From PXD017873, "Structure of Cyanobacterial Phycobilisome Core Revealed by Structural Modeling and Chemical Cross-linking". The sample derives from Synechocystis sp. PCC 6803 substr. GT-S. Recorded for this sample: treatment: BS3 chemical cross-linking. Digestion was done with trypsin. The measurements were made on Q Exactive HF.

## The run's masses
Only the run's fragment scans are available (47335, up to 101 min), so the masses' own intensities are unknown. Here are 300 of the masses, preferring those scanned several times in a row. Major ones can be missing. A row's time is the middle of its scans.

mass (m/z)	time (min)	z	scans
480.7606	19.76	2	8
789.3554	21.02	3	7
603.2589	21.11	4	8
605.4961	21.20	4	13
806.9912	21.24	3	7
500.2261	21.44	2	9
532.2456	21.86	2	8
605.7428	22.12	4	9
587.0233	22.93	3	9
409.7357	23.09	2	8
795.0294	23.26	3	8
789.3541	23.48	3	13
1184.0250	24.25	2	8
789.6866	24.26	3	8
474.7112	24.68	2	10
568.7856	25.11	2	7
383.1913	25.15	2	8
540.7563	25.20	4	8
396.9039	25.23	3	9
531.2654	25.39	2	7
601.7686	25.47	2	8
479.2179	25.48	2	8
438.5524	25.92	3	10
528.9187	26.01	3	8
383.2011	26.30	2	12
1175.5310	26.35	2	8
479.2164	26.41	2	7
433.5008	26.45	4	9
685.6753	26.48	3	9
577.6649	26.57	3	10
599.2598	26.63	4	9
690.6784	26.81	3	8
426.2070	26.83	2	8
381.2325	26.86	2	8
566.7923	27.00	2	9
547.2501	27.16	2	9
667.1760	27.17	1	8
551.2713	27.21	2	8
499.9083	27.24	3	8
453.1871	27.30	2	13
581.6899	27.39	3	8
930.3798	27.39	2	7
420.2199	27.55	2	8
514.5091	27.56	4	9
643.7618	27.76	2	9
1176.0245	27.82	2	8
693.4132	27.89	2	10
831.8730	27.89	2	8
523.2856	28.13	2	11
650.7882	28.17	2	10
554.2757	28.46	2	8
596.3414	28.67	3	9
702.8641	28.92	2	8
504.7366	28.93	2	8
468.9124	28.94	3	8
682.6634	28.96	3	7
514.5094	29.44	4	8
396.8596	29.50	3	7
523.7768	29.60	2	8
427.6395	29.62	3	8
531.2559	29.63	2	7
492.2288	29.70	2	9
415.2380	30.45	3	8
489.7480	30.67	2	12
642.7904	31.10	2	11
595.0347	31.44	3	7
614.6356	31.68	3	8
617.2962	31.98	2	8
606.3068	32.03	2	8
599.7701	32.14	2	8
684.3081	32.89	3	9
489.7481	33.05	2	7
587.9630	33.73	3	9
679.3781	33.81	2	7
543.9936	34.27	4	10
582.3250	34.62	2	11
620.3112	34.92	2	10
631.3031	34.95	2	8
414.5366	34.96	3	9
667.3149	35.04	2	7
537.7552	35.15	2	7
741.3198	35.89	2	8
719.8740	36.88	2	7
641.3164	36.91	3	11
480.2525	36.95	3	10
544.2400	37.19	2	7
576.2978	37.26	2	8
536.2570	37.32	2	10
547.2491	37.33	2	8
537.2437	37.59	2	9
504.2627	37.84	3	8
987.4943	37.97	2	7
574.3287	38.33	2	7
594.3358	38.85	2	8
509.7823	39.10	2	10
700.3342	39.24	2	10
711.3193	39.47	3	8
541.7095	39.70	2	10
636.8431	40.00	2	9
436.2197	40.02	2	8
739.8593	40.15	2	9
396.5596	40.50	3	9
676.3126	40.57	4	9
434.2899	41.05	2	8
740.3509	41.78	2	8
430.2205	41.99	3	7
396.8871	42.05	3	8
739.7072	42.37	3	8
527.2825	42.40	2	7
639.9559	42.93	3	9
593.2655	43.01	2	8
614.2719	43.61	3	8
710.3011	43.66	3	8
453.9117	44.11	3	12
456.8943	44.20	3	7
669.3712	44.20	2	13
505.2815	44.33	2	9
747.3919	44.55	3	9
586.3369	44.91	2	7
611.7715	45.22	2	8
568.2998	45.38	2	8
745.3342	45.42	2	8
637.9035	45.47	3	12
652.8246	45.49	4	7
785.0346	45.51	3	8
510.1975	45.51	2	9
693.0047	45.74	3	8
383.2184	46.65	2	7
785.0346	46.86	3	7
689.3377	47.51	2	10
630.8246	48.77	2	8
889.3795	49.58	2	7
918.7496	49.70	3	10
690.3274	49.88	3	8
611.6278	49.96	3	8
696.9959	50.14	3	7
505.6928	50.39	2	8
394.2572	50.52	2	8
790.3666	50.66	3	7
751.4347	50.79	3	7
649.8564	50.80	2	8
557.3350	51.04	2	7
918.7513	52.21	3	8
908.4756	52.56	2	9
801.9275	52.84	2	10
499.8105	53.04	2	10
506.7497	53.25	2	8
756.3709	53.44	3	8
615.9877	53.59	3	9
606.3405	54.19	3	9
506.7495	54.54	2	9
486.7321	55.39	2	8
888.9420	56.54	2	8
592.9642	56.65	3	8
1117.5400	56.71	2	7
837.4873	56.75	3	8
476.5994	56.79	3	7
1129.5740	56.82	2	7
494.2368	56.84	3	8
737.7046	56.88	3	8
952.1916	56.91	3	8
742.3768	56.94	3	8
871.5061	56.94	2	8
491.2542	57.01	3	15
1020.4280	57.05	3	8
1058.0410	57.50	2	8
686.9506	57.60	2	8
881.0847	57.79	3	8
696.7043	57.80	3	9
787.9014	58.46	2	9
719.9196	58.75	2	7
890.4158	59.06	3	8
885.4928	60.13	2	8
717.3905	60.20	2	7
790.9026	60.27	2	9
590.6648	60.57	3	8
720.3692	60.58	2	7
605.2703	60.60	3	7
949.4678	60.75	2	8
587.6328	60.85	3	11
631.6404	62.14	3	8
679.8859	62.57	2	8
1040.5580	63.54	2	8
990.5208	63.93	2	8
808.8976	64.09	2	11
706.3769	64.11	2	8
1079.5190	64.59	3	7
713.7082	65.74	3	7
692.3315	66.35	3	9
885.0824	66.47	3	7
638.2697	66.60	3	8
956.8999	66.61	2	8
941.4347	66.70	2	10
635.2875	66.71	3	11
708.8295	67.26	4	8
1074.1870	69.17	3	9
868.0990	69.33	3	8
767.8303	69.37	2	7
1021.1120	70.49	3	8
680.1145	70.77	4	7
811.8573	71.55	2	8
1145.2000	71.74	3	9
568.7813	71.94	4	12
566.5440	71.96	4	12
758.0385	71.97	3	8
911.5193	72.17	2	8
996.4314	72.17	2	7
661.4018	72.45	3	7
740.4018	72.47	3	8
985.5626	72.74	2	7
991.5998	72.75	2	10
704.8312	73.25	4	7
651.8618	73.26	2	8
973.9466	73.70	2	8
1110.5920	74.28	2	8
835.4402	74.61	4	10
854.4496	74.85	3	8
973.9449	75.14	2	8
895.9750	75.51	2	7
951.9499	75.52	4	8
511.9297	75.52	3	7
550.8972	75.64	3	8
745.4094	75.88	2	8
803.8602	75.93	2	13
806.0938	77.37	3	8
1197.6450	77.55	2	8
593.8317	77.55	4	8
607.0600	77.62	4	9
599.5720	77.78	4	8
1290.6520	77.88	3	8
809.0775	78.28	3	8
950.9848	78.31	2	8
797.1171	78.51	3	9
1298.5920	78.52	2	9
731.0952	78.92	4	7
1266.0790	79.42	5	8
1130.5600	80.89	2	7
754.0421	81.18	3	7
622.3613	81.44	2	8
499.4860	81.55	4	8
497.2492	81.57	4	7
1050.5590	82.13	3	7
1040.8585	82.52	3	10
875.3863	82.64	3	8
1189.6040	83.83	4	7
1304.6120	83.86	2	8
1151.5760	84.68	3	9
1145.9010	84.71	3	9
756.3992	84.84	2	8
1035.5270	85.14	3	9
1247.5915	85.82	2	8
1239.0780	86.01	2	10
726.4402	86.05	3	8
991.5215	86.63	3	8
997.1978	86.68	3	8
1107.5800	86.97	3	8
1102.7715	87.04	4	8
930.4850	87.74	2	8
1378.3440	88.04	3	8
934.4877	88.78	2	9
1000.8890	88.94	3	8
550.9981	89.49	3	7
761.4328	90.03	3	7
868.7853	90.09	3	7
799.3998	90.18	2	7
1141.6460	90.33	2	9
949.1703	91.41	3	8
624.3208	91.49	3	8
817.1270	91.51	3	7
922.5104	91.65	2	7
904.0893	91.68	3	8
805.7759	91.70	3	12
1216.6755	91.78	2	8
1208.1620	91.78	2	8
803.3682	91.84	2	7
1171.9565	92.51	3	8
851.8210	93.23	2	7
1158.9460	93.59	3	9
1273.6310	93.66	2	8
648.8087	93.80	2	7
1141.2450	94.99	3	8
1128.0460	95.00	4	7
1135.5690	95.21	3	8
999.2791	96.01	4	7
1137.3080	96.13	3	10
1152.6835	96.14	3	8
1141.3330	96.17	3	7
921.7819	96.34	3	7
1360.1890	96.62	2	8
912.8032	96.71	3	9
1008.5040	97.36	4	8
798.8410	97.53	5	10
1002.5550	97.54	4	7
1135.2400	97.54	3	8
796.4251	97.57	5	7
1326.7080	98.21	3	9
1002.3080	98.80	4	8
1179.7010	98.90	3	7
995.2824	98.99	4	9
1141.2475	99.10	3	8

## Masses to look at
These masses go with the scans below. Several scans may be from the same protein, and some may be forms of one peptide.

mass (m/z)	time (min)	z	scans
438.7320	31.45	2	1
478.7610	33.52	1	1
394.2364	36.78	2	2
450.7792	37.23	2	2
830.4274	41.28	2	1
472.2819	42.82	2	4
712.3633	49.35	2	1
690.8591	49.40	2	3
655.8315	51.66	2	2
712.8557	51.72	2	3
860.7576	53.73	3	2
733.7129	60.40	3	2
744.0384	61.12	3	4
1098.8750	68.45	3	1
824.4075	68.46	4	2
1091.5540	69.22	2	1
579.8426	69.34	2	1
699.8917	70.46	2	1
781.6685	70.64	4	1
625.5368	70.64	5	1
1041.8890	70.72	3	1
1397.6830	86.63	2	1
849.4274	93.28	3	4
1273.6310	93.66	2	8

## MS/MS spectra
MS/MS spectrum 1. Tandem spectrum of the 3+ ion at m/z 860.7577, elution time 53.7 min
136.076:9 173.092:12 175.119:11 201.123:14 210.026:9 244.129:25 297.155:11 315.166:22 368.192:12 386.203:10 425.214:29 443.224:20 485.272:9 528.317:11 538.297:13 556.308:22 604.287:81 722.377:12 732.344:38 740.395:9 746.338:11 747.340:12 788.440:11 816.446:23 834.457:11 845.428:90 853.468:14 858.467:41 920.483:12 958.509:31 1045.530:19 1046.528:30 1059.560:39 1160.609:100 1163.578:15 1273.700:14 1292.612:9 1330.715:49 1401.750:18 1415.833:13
Peak annotations: 175.119 y1, 920.483 y8, 1163.578 y10, 1292.612 y11, 788.440 b8
Candidate: NHPVAVVAGPC(+57.02)SVENETMIVETAR
Confidence in the match: 0.60
Protein: Carboxysome formation protein (ccmA, P72864), if the peptide is right

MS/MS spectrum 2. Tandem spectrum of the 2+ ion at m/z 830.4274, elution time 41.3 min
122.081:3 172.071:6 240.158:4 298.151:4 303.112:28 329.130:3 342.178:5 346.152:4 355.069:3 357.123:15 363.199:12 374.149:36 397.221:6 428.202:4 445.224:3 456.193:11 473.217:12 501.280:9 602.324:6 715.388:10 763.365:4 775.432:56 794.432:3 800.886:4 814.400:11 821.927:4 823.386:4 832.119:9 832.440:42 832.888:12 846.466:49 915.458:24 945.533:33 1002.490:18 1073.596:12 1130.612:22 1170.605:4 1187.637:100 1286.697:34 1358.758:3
Peak annotations: 363.199 y3, 775.432 y7, 846.466 y8, 945.533 y9, 1073.596 y10, 1130.612 y11, 1187.637 y12, 1286.697 y13, 172.071 b2, 303.112 b3, 374.149 b4, 473.217 b5, 1170.605 y12-NH3, 357.123 b4-NH3, 456.193 b5-NH3, 346.152 a4, 445.224 a5, 342.178 internal VGGQ
Candidate: GNMAVGGQVAPTTITSR
Confidence in the match: 0.99
Protein: Glutathione synthetase (gshB, P73493)

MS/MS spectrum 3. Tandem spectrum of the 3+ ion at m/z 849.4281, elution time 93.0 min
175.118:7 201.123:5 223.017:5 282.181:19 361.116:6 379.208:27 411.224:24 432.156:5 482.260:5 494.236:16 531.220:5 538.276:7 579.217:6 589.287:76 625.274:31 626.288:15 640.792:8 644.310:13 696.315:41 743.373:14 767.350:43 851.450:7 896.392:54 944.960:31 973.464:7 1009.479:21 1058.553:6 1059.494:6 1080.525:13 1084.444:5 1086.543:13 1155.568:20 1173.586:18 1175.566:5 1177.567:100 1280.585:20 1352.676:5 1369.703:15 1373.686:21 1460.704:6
Peak annotations: 175.118 y1, 379.208 y3, 494.236 y4, 625.274 y5, 696.315 y6, 767.350 y7, 896.392 y8, 1009.479 y9, 1080.525 y10, 1177.567 y11, 589.287 y11++, 1373.686 y13, 1460.704 y14, 432.156 b5, 531.220 b6, 644.310 b7, 743.373 b8, 973.464 b10, 1086.543 b11, 1173.586 b12, 1369.703 b14, 626.288 b7-H2O, 1155.568 b12-H2O, 1058.553 a11, 201.123 internal VT, 282.181 internal PAI, 411.224 internal PAIE, 482.260 internal PAIEA
Candidate: GMGADVIVTEISPVPAIEAAMDGFR
Confidence in the match: 0.99
Protein: Adenosylhomocysteinase (ahcY, P74008)

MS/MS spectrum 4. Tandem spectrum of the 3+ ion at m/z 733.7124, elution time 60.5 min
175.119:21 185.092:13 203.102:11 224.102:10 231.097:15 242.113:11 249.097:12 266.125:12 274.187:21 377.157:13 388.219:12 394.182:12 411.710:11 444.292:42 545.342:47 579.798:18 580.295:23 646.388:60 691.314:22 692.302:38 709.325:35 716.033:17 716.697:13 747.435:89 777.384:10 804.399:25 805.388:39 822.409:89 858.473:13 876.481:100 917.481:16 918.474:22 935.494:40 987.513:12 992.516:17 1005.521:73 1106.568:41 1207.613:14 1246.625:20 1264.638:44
Peak annotations: 175.119 y1, 274.187 y2, 444.292 y4, 545.342 y5, 646.388 y6, 747.435 y7, 876.481 y8, 1005.521 y9, 1106.568 y10, 1207.613 y11, 1264.638 y12, 266.125 b2, 394.182 b3, 709.325 b6, 822.409 b7, 411.710 b7++, 935.494 b8, 992.516 b9, 858.473 y8-H2O, 987.513 y9-H2O, 1246.625 y12-H2O, 249.097 b2-NH3, 377.157 b3-NH3, 691.314 b6-H2O, 692.302 b6-NH3, 804.399 b7-H2O, 805.388 b7-NH3, 917.481 b8-H2O, 918.474 b8-NH3, 185.092 internal TT-H2O, 203.102 internal TT, 231.097 internal TE
Candidate: QHQLSDIIGTTEETTTGIVR
Confidence in the match: 0.99
Protein: Adenosylhomocysteinase (ahcY, P74008)

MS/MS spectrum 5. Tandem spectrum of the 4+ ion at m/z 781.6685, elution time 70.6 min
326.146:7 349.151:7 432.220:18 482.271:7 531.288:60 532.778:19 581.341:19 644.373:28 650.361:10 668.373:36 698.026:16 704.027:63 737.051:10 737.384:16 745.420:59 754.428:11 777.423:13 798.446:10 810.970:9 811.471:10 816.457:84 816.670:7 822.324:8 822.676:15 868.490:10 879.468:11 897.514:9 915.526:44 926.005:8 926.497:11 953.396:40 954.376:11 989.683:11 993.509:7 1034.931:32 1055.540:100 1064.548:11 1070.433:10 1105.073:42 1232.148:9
Peak annotations: 432.220 y3, 531.288 y4, 644.373 y5, 745.420 y6, 816.457 y7, 915.526 y8, 777.423 b7, 754.428 b13++, 810.970 b14++, 868.490 b15++, 926.005 b16++, 1055.540 b19++, 704.027 b19+++, 1105.073 b20++, 737.051 b20+++, 798.446 y7-H2O, 897.514 y8-H2O, 737.384 b20+++ isotope, 811.471 b14++ isotope
Candidate: HVQIALDHRPNIIIDDGSDVVATLVQER
Confidence in the match: 0.90
Protein: Adenosylhomocysteinase (ahcY, P74008)

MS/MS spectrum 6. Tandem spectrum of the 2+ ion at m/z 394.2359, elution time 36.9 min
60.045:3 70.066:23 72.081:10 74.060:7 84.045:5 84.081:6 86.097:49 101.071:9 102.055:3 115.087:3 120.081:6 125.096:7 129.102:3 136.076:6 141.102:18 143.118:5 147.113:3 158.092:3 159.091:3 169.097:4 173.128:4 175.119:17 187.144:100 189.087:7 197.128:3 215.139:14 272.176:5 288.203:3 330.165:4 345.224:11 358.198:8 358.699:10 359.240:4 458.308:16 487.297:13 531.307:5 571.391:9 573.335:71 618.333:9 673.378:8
Peak annotations: 175.119 y1, 288.203 y2, 458.308 y4, 573.335 y5, 215.139 b2, 330.165 b3, 158.092 y1-NH3, 197.128 b2-H2O, 74.060 a1, 187.144 a2, 86.097 Imm-L/I
Candidate: TLDGIIR
Confidence in the match: 0.85
Close rivals: ITDLVAR 0.05
More than one sequence is compatible with the scan.
Protein: Adenosylhomocysteinase (ahcY, P74008)

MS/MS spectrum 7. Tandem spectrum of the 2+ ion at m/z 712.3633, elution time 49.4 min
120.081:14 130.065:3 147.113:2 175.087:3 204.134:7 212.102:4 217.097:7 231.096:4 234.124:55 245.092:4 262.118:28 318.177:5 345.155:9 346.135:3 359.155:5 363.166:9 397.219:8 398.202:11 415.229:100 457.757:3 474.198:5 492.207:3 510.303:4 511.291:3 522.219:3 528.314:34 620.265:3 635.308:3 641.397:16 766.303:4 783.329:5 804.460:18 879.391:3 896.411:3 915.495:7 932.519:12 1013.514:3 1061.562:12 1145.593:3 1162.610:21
Peak annotations: 147.113 y1, 204.134 y2, 318.177 y3, 415.229 y4, 528.314 y5, 641.397 y6, 804.460 y7, 932.519 y8, 1061.562 y9, 1162.610 y10, 262.118 b2, 363.166 b3, 492.207 b4, 620.265 b5, 783.329 b6, 896.411 b7, 397.219 y4-H2O, 398.202 y4-NH3, 511.291 y5-NH3, 915.495 y8-NH3, 245.092 b2-NH3, 345.155 b3-H2O, 474.198 b4-H2O, 766.303 b6-NH3, 879.391 b7-NH3, 234.124 a2, 212.102 internal PN, 231.096 internal TE, 359.155 internal TEQ, 522.219 internal TEQY, 120.081 Imm-F
Candidate: NFTEQYILPNGK
Confidence in the match: 0.99
Protein: Adenosylhomocysteinase (ahcY, P74008)

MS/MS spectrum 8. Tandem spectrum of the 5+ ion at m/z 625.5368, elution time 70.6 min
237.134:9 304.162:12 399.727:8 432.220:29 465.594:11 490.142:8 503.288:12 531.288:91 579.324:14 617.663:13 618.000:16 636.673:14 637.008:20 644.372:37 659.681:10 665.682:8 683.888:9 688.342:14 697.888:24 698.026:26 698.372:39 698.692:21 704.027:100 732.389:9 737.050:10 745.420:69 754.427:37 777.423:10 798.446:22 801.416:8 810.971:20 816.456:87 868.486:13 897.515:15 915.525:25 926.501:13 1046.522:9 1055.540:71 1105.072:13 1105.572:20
The same neutral mass as scan 5, at another charge and at about the same time. Recurring here: that scan's b20++, b20+++, y3, y4, y5, y6, y7 and y8.
Peak annotations: 304.162 y2, 432.220 y3, 531.288 y4, 644.372 y5, 745.420 y6, 816.456 y7, 915.525 y8, 237.134 b2, 777.423 b7, 697.888 b12++, 465.594 b12+++, 754.427 b13++, 503.288 b13+++, 810.971 b14++, 868.486 b15++, 579.324 b15+++, 617.663 b16+++, 636.673 b17+++, 665.682 b18+++, 1055.540 b19++, 704.027 b19+++, 1105.072 b20++, 737.050 b20+++, 798.446 y7-H2O, 399.727 y7-H2O++, 897.515 y8-H2O, 1046.522 b19-H2O++, 618.000 b16+++ isotope, 637.008 b17+++ isotope, 1105.572 b20++ isotope
Candidate: HVQIALDHRPNIIIDDGSDVVATLVQER
Confidence in the match: 0.99
Protein: Adenosylhomocysteinase (ahcY, P74008)

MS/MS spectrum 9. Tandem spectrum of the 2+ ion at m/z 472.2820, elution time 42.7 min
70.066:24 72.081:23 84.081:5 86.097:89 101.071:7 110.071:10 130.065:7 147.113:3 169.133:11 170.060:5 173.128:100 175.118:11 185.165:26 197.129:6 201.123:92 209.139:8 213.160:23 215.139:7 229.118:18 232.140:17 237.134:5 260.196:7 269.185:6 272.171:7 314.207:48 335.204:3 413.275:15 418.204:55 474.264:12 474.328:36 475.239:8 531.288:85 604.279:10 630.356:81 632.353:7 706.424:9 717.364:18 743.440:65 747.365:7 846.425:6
Peak annotations: 175.118 y1, 232.140 y2, 418.204 y4, 531.288 y5, 630.356 y6, 743.440 y7, 201.123 b2, 314.207 b3, 413.275 b4, 173.128 a2, 185.165 internal IV-CO, 213.160 internal IV, 72.081 Imm-V, 86.097 Imm-L/I
Candidate: SIIVIGEGR
Confidence in the match: 0.99
Protein: Adenosylhomocysteinase (ahcY, P74008)

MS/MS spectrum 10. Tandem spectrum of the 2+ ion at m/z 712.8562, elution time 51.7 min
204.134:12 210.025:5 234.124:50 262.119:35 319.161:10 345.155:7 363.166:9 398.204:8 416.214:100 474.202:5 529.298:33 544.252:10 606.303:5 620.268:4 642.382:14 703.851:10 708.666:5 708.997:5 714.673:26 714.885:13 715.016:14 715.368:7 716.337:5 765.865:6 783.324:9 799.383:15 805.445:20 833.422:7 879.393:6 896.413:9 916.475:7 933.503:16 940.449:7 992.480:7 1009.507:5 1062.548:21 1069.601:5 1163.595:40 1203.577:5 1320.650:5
Relative to scan 7, the neutral mass is about 0.99 Da heavier. Recurring here: scan 7's b2, b3, b5, b6, b7 and y2. Moved by the same mass: that scan's y3 to 319.161, y4 to 416.214, y5 to 529.298, y6 to 642.382, y7 to 805.445.
Peak annotations: 204.134 y2, 319.161 y3, 416.214 y4, 529.298 y5, 642.382 y6, 805.445 y7, 933.503 y8, 1062.548 y9, 1163.595 y10, 262.119 b2, 363.166 b3, 620.268 b5, 783.324 b6, 896.413 b7, 1009.507 b8, 398.204 y4-H2O, 916.475 y8-NH3, 345.155 b3-H2O, 474.202 b4-H2O, 879.393 b7-NH3, 992.480 b8-NH3, 1203.577 b10-H2O, 234.124 a2, 703.851 parent-H2O++
Candidate: NFTEQYILPN(+0.98)GK
Confidence in the match: 0.99
Protein: Adenosylhomocysteinase (ahcY, P74008)

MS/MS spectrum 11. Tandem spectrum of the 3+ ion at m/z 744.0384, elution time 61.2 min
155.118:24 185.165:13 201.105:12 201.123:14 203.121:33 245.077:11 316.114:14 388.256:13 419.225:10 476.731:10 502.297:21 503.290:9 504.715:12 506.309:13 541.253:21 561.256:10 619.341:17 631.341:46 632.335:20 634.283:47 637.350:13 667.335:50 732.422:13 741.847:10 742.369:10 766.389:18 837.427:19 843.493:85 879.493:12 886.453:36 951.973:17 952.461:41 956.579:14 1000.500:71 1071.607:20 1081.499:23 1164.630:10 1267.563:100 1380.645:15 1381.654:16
Peak annotations: 419.225 y4, 619.341 y6, 732.422 y7, 879.493 y8, 1164.630 y11, 886.453 y17++, 951.973 y18++, 1000.500 y19++, 667.335 y19+++, 203.121 a2
Candidate: VMPMAEAAHQGDIFITVTGNK
Confidence in the match: 0.90
Protein: Adenosylhomocysteinase (ahcY, P74008)

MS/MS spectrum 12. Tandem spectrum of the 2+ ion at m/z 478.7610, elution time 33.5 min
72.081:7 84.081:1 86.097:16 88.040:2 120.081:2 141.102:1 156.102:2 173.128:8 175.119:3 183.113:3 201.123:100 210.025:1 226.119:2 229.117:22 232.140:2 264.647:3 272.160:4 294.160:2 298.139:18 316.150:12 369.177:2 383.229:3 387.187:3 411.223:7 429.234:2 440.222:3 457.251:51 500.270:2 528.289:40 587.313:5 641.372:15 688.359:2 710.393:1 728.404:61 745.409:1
Peak annotations: 175.119 y1, 232.140 y2, 457.251 y4, 528.289 y5, 264.647 y5++, 641.372 y6, 728.404 y7, 229.117 b2, 316.150 b3, 429.234 b4, 500.270 b5, 440.222 y4-NH3, 710.393 y7-H2O, 298.139 b3-H2O, 411.223 b4-H2O, 88.040 a1, 201.123 a2, 226.119 internal PQ, 272.160 internal SLA, 86.097 Imm-L/I
Candidate: DISLAPQGR
Confidence in the match: 0.99
Protein: Adenosylhomocysteinase (ahcY, P74008)

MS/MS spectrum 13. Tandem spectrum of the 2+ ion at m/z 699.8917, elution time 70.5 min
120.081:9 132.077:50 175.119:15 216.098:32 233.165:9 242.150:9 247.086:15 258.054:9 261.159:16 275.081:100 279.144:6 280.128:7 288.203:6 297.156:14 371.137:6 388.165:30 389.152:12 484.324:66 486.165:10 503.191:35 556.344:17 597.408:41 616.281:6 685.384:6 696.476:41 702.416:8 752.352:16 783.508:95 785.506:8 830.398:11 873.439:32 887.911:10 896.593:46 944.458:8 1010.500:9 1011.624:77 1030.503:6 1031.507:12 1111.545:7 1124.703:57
Peak annotations: 175.119 y1, 288.203 y2, 484.324 y4, 597.408 y5, 696.476 y6, 783.508 y7, 896.593 y8, 1011.624 y9, 1124.703 y10, 275.081 b2, 388.165 b3, 503.191 b4, 616.281 b5, 258.054 b2-NH3, 371.137 b3-NH3, 486.165 b4-NH3, 247.086 a2
Candidate: NC(+57.02)LDLSVLPVLR
Confidence in the match: 0.99
Protein: Carboxysome formation protein (ccmA, P72864)

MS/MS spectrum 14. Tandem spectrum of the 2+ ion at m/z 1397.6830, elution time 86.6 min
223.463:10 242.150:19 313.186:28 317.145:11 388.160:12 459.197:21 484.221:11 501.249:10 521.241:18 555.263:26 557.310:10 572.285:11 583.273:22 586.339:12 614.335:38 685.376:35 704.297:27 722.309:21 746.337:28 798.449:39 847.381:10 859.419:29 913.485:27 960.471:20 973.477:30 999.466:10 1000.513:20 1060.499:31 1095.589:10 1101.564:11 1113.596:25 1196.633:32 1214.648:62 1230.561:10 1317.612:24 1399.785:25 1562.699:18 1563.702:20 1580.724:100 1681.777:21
Peak annotations: 521.241 y5, 722.309 y7, 1580.724 y14, 1681.777 y15, 242.150 b2, 313.186 b3, 501.249 b5, 614.335 b6, 685.376 b7, 798.449 b8, 913.485 b9, 1000.513 b10, 1113.596 b11, 1214.648 b12, 317.145 y4-H2O, 704.297 y7-H2O, 1562.699 y14-H2O, 1563.702 y14-NH3, 484.221 b5-NH3, 1095.589 b11-H2O, 1196.633 b12-H2O, 586.339 a6, 388.160 internal NSW, 459.197 internal NSWA, 583.273 internal PEQVE, 746.337 internal PEQVEY
Candidate: LQAMGIAIDSLTPEQVEYINSWASGT
Confidence in the match: 0.90
Protein: Adenosylhomocysteinase (ahcY, P74008)

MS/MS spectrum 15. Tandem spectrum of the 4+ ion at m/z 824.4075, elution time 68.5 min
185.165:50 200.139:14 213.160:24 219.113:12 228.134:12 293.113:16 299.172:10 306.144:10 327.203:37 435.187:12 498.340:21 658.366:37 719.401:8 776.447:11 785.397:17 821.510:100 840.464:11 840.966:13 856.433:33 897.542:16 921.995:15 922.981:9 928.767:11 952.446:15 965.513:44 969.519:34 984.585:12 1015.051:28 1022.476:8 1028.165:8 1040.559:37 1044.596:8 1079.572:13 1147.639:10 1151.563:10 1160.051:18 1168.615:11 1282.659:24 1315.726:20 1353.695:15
Peak annotations: 785.397 y6, 856.433 y7, 969.519 y8, 1040.559 y9, 1168.615 y10, 1282.659 y11, 1353.695 y12, 1160.051 y21++, 928.767 y26+++, 952.446 y27+++, 1028.165 y29+++, 213.160 b2, 327.203 b3, 185.165 a2, 200.139 internal NL-CO, 219.113 internal FA, 228.134 internal NL, 299.172 internal NLA, 306.144 internal SFA
Candidate: LVNLAAAEGHPSAVMDMSFANQALAC(+57.02)EHLVK
Confidence in the match: 0.90
Protein: Adenosylhomocysteinase (ahcY, P74008)

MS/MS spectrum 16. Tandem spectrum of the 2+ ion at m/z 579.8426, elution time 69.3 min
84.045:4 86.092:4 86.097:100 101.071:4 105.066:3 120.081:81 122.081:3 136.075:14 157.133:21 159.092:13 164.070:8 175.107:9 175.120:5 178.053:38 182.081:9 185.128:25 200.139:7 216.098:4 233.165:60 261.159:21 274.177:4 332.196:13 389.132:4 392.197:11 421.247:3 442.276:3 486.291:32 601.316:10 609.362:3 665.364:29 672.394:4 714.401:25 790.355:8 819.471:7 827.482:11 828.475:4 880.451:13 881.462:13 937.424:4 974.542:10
Peak annotations: 486.291 y4, 601.316 y5, 714.401 y6, 827.482 y7, 974.542 y8, 185.128 b2, 332.196 b3, 157.133 a2, 233.165 internal FI-CO, 261.159 internal FI, 84.045 Imm-E-H2O, 86.097 Imm-L/I, 120.081 Imm-F
Candidate: LAFIIDPLEK
Confidence in the match: 0.99
Protein: Glutathione synthetase (gshB, P73493)

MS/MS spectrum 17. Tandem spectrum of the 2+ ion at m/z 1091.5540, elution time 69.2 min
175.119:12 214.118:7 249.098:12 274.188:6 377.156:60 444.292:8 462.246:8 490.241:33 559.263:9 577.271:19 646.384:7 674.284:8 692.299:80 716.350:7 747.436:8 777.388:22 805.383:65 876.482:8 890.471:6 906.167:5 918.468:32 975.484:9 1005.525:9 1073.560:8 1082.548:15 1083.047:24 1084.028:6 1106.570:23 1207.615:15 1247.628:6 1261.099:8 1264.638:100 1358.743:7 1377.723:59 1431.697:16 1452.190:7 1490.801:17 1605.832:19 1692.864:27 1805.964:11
Relative to scan 4, this peptide measures about 17.02 Da lighter. The peaks in common include that scan's y4, y6, y7, y8, y9, y10, y11 and y12. Moved by the same mass: scan 4's b2 to 249.098, b3 to 377.156, b6 to 692.299, b7 to 805.383, b8 to 918.468.
Peak annotations: 175.119 y1, 274.188 y2, 444.292 y4, 646.384 y6, 747.436 y7, 876.482 y8, 1005.525 y9, 1106.570 y10, 1207.615 y11, 1264.638 y12, 1377.723 y13, 1490.801 y14, 1605.832 y15, 1692.864 y16, 1805.964 y17, 249.098 b2, 377.156 b3, 490.241 b4, 577.271 b5, 692.299 b6, 805.383 b7, 918.468 b8, 975.484 b9, 559.263 b5-H2O, 674.284 b6-H2O, 462.246 a4, 777.388 a7, 890.471 a8, 1082.548 parent-H2O++, 1083.047 parent-NH3++
Candidate: (-17.03)-QHQLSDIIGTTEETTTGIVR
Confidence in the match: 0.99
Protein: Adenosylhomocysteinase (ahcY, P74008)

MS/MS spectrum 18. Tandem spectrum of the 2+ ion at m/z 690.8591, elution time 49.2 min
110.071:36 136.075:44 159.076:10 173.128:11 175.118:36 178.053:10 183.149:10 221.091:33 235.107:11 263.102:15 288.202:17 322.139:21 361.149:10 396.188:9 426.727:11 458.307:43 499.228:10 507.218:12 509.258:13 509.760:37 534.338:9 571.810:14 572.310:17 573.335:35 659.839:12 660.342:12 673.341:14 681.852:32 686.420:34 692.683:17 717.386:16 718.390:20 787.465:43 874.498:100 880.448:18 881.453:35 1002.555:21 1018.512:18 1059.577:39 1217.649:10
Relative to scan 6, the neutral mass is about 593.25 Da heavier. Shared peaks include that scan's y1, y2, y4 and y5.
Peak annotations: 175.118 y1, 288.202 y2, 458.307 y4, 573.335 y5, 686.420 y6, 787.465 y7, 874.498 y8, 1002.555 y9, 1059.577 y10, 1217.649 y12, 221.091 b2, 322.139 b3, 507.218 b5, 571.810 y11-H2O++, 361.149 b4-H2O, 681.852 parent-H2O++, 159.076 internal GT, 136.075 Imm-Y, 572.310 y11-H2O++ isotope
Candidate: YGTGQSTLDGIIR
Confidence in the match: 0.99
Protein: Adenosylhomocysteinase (ahcY, P74008)

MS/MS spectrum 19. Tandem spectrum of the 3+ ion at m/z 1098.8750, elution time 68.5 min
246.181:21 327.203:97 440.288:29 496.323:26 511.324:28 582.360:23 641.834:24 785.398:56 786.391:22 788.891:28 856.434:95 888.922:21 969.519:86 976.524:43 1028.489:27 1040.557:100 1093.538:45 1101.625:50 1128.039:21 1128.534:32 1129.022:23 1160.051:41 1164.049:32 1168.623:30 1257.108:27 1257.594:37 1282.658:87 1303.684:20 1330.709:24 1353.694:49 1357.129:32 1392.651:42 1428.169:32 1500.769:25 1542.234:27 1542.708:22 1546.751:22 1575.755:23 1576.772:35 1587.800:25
Same neutral mass as scan 15, in a different charge state and at about the same time. The peaks in common include that scan's y6, y7, y8, y9, y10, y11, y12 and y21++.
Peak annotations: 246.181 y2, 496.323 y4, 785.398 y6, 856.434 y7, 969.519 y8, 1040.557 y9, 1168.623 y10, 1282.658 y11, 641.834 y11++, 1353.694 y12, 1500.769 y13, 1587.800 y14, 1160.051 y21++, 1357.129 y25++, 1392.651 y26++, 1428.169 y27++, 327.203 b3, 440.288 b4, 511.324 b5, 582.360 b6, 976.524 b10, 1330.709 b14, 1576.772 b16, 788.891 b16++, 1128.039 b22++, 888.922 b18-H2O++, 1128.534 b22++ isotope
Candidate: LVNLAAAEGHPSAVMDMSFANQALAC(+57.02)EHLVK
Confidence in the match: 0.99
Protein: Adenosylhomocysteinase (ahcY, P74008)

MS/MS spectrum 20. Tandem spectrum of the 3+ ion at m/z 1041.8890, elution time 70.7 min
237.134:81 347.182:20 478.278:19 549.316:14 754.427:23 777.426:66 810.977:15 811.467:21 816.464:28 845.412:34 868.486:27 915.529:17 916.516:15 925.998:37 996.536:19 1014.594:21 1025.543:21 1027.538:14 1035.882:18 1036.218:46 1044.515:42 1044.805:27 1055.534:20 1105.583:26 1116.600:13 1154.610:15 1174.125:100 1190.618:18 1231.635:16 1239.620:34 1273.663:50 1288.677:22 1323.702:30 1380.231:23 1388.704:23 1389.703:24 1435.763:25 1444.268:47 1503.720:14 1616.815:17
The same neutral mass as scan 5, at another charge and at about the same time. Recurring here: that scan's b7, b13++, b14++, b15++, b16++, b19++, y7 and y8.
Peak annotations: 816.464 y7, 915.529 y8, 1014.594 y9, 1273.663 y12, 1388.704 y13, 1503.720 y14, 1616.815 y15, 1027.538 y19++, 1105.583 y20++, 1174.125 y21++, 1231.635 y22++, 1323.702 y24++, 1380.231 y25++, 1444.268 y26++, 237.134 b2, 478.278 b4, 549.316 b5, 777.426 b7, 754.427 b13++, 810.977 b14++, 868.486 b15++, 925.998 b16++, 1055.534 b19++, 1154.610 b21++, 1435.763 y26-NH3++, 347.182 b3-H2O, 1288.677 b24-NH3++, 1035.882 parent-H2O+++, 1036.218 parent-NH3+++, 1389.703 y13 isotope
Candidate: HVQIALDHRPNIIIDDGSDVVATLVQER
Confidence in the match: 0.99
Protein: Adenosylhomocysteinase (ahcY, P74008)

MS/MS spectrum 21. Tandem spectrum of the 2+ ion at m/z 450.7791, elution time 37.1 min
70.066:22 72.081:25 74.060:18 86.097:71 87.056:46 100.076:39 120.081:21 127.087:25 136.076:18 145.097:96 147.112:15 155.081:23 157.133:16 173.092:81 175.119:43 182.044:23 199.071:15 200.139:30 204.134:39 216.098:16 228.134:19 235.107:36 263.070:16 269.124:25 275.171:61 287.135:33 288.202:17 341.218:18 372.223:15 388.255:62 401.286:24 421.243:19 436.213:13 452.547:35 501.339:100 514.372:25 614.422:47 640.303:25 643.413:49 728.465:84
Peak annotations: 147.112 y1, 204.134 y2, 275.171 y3, 388.255 y4, 501.339 y5, 614.422 y6, 728.465 y7, 173.092 b2, 287.135 b3, 155.081 b2-H2O, 269.124 b3-H2O, 145.097 a2, 200.139 internal NI-CO, 216.098 internal TN, 228.134 internal NI, 341.218 internal NIL, 74.060 Imm-T, 86.097 Imm-L/I, 87.056 Imm-N
Candidate: ATNILLAGK
Confidence in the match: 0.99
Protein: Adenosylhomocysteinase (ahcY, P74008)

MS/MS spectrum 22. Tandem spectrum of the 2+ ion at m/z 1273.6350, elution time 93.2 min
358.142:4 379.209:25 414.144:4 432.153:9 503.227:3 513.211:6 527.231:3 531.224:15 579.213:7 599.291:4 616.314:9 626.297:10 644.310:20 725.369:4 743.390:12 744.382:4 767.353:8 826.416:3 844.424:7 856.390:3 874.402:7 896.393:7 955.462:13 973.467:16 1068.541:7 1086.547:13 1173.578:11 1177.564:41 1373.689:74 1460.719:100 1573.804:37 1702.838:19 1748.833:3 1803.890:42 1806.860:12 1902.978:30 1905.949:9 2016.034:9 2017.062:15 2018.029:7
Same neutral mass as scan 3, in a different charge state and at about the same time. Recurring here: that scan's b11, b12, y3, y7, y8, y11, y13 and y14.
Peak annotations: 379.209 y3, 767.353 y7, 896.393 y8, 1177.564 y11, 1373.689 y13, 1460.719 y14, 1573.804 y15, 1702.838 y16, 1803.890 y17, 1902.978 y18, 2016.034 y19, 432.153 b5, 531.224 b6, 644.310 b7, 844.424 b9, 973.467 b10, 1086.547 b11, 1173.578 b12, 414.144 b5-H2O, 513.211 b6-H2O, 626.297 b7-H2O, 725.369 b8-H2O, 826.416 b9-H2O, 955.462 b10-H2O, 1068.541 b11-H2O, 503.227 a6, 616.314 a7
Candidate: GMGADVIVTEISPVPAIEAAMDGFR
Confidence in the match: 0.99
Protein: Adenosylhomocysteinase (ahcY, P74008)

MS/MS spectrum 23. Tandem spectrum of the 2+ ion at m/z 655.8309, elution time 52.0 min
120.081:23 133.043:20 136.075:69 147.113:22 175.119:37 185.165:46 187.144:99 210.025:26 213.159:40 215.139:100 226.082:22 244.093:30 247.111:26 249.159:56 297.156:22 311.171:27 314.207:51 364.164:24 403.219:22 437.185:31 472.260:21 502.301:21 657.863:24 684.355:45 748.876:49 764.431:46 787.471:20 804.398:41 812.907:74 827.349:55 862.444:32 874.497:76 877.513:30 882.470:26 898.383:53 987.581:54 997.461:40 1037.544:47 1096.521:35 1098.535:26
Peak annotations: 147.113 y1, 364.164 y3, 827.349 y7, 898.383 y8, 997.461 y9, 1096.521 y10, 215.139 b2, 314.207 b3, 187.144 a2, 133.043 Imm-C(cam), 136.075 Imm-Y
Candidate: TIVVAGYGWC(+57.02)GK
Confidence in the match: 0.99
Protein: Adenosylhomocysteinase (ahcY, P74008)

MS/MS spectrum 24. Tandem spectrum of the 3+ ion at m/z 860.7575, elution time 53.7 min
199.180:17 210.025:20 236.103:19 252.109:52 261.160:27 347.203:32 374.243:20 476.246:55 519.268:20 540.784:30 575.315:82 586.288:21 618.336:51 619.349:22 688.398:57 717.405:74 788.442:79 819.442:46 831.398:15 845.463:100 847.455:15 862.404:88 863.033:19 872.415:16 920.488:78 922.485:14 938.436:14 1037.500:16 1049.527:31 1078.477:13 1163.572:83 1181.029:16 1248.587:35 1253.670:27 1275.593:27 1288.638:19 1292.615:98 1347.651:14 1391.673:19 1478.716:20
Peak annotations: 347.203 y3, 476.246 y4, 575.315 y5, 688.398 y6, 819.442 y7, 920.488 y8, 1049.527 y9, 1163.572 y10, 1292.615 y11, 1391.673 y12, 1478.716 y13, 252.109 b2, 519.268 b5, 618.336 b6, 717.405 b7, 788.442 b8, 845.463 b9, 1288.638 b13, 1275.593 y11-NH3, 586.288 b12-H2O++, 872.415 b17-H2O++
Candidate: NHPVAVVAGPC(+57.02)SVENETMIVETAR
Confidence in the match: 0.99
Protein: Carboxysome formation protein (ccmA, P72864)

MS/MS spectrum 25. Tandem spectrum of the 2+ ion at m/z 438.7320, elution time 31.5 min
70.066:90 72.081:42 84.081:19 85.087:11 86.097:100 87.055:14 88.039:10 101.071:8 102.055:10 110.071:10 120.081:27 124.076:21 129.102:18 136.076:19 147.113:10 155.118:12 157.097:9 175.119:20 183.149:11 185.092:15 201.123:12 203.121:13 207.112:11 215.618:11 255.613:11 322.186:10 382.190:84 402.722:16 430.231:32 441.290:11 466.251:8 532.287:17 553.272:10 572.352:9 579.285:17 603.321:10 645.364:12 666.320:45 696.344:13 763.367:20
Peak annotations: 175.119 y1, 322.186 y2, 579.285 y5, 666.320 y6, 763.367 y7, 382.190 y7++, 183.149 a2, 157.097 internal PS-CO, 185.092 internal PS, 70.066 Imm-P, 86.097 Imm-L/I, 102.055 Imm-E, 120.081 Imm-F
Candidate: IPSGAEFR
Confidence in the match: 0.99
Protein: Glutathione synthetase (gshB, P73493)

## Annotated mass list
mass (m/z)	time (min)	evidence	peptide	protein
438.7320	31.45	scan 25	IPSGAEFR	gshB
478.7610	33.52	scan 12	DISLAPQGR	ahcY
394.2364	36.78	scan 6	TLDGIIR	ahcY
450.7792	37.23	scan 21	ATNILLAGK	ahcY
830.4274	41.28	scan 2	GNMAVGGQVAPTTITSR	gshB
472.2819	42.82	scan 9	SIIVIGEGR	ahcY
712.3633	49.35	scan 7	NFTEQYILPNGK	ahcY
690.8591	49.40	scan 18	YGTGQSTLDGIIR	ahcY
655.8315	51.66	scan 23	TIVVAGYGWC(+57.02)GK	ahcY
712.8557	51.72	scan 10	NFTEQYILPN(+0.98)GK	ahcY
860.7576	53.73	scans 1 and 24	NHPVAVVAGPC(+57.02)SVENETMIVETAR	ccmA
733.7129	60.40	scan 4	QHQLSDIIGTTEETTTGIVR	ahcY
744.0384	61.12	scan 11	VMPMAEAAHQGDIFITVTGNK	ahcY
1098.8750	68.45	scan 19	LVNLAAAEGHPSAVMDMSFANQALAC(+57.02)EHLVK	ahcY
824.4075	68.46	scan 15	LVNLAAAEGHPSAVMDMSFANQALAC(+57.02)EHLVK	ahcY
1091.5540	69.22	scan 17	(-17.03)-QHQLSDIIGTTEETTTGIVR	ahcY
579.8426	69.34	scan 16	LAFIIDPLEK	gshB
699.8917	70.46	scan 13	NC(+57.02)LDLSVLPVLR	ccmA
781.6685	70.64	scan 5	HVQIALDHRPNIIIDDGSDVVATLVQER	ahcY
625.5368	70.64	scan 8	HVQIALDHRPNIIIDDGSDVVATLVQER	ahcY
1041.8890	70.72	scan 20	HVQIALDHRPNIIIDDGSDVVATLVQER	ahcY
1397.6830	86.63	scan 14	LQAMGIAIDSLTPEQVEYINSWASGT	ahcY
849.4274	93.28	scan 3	GMGADVIVTEISPVPAIEAAMDGFR	ahcY
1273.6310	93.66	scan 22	GMGADVIVTEISPVPAIEAAMDGFR	ahcY

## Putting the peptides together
- Scans 2, 16 and 25: 3 peptides of Glutathione synthetase (gshB, P73493). These scans cover residues 3-12 and 233-257 of its 320 residues.
- Scans 3, 4, 5, 6, 7, 8, 9, 10, 11, 12, 14, 15, 17, 18, 19, 20, 21, 22 and 23: 13 peptides of Adenosylhomocysteinase (ahcY, P74008). These scans cover residues 14-22, 117-164, 194-227, 235-280, 324-375 and 400-425 of its 425 residues.
- Scans 13 and 24: 2 peptides of Carboxysome formation protein (ccmA, P72864). These scans cover residues 99-122 and 256-267 of its 351 residues. Scan 1 may belong here too.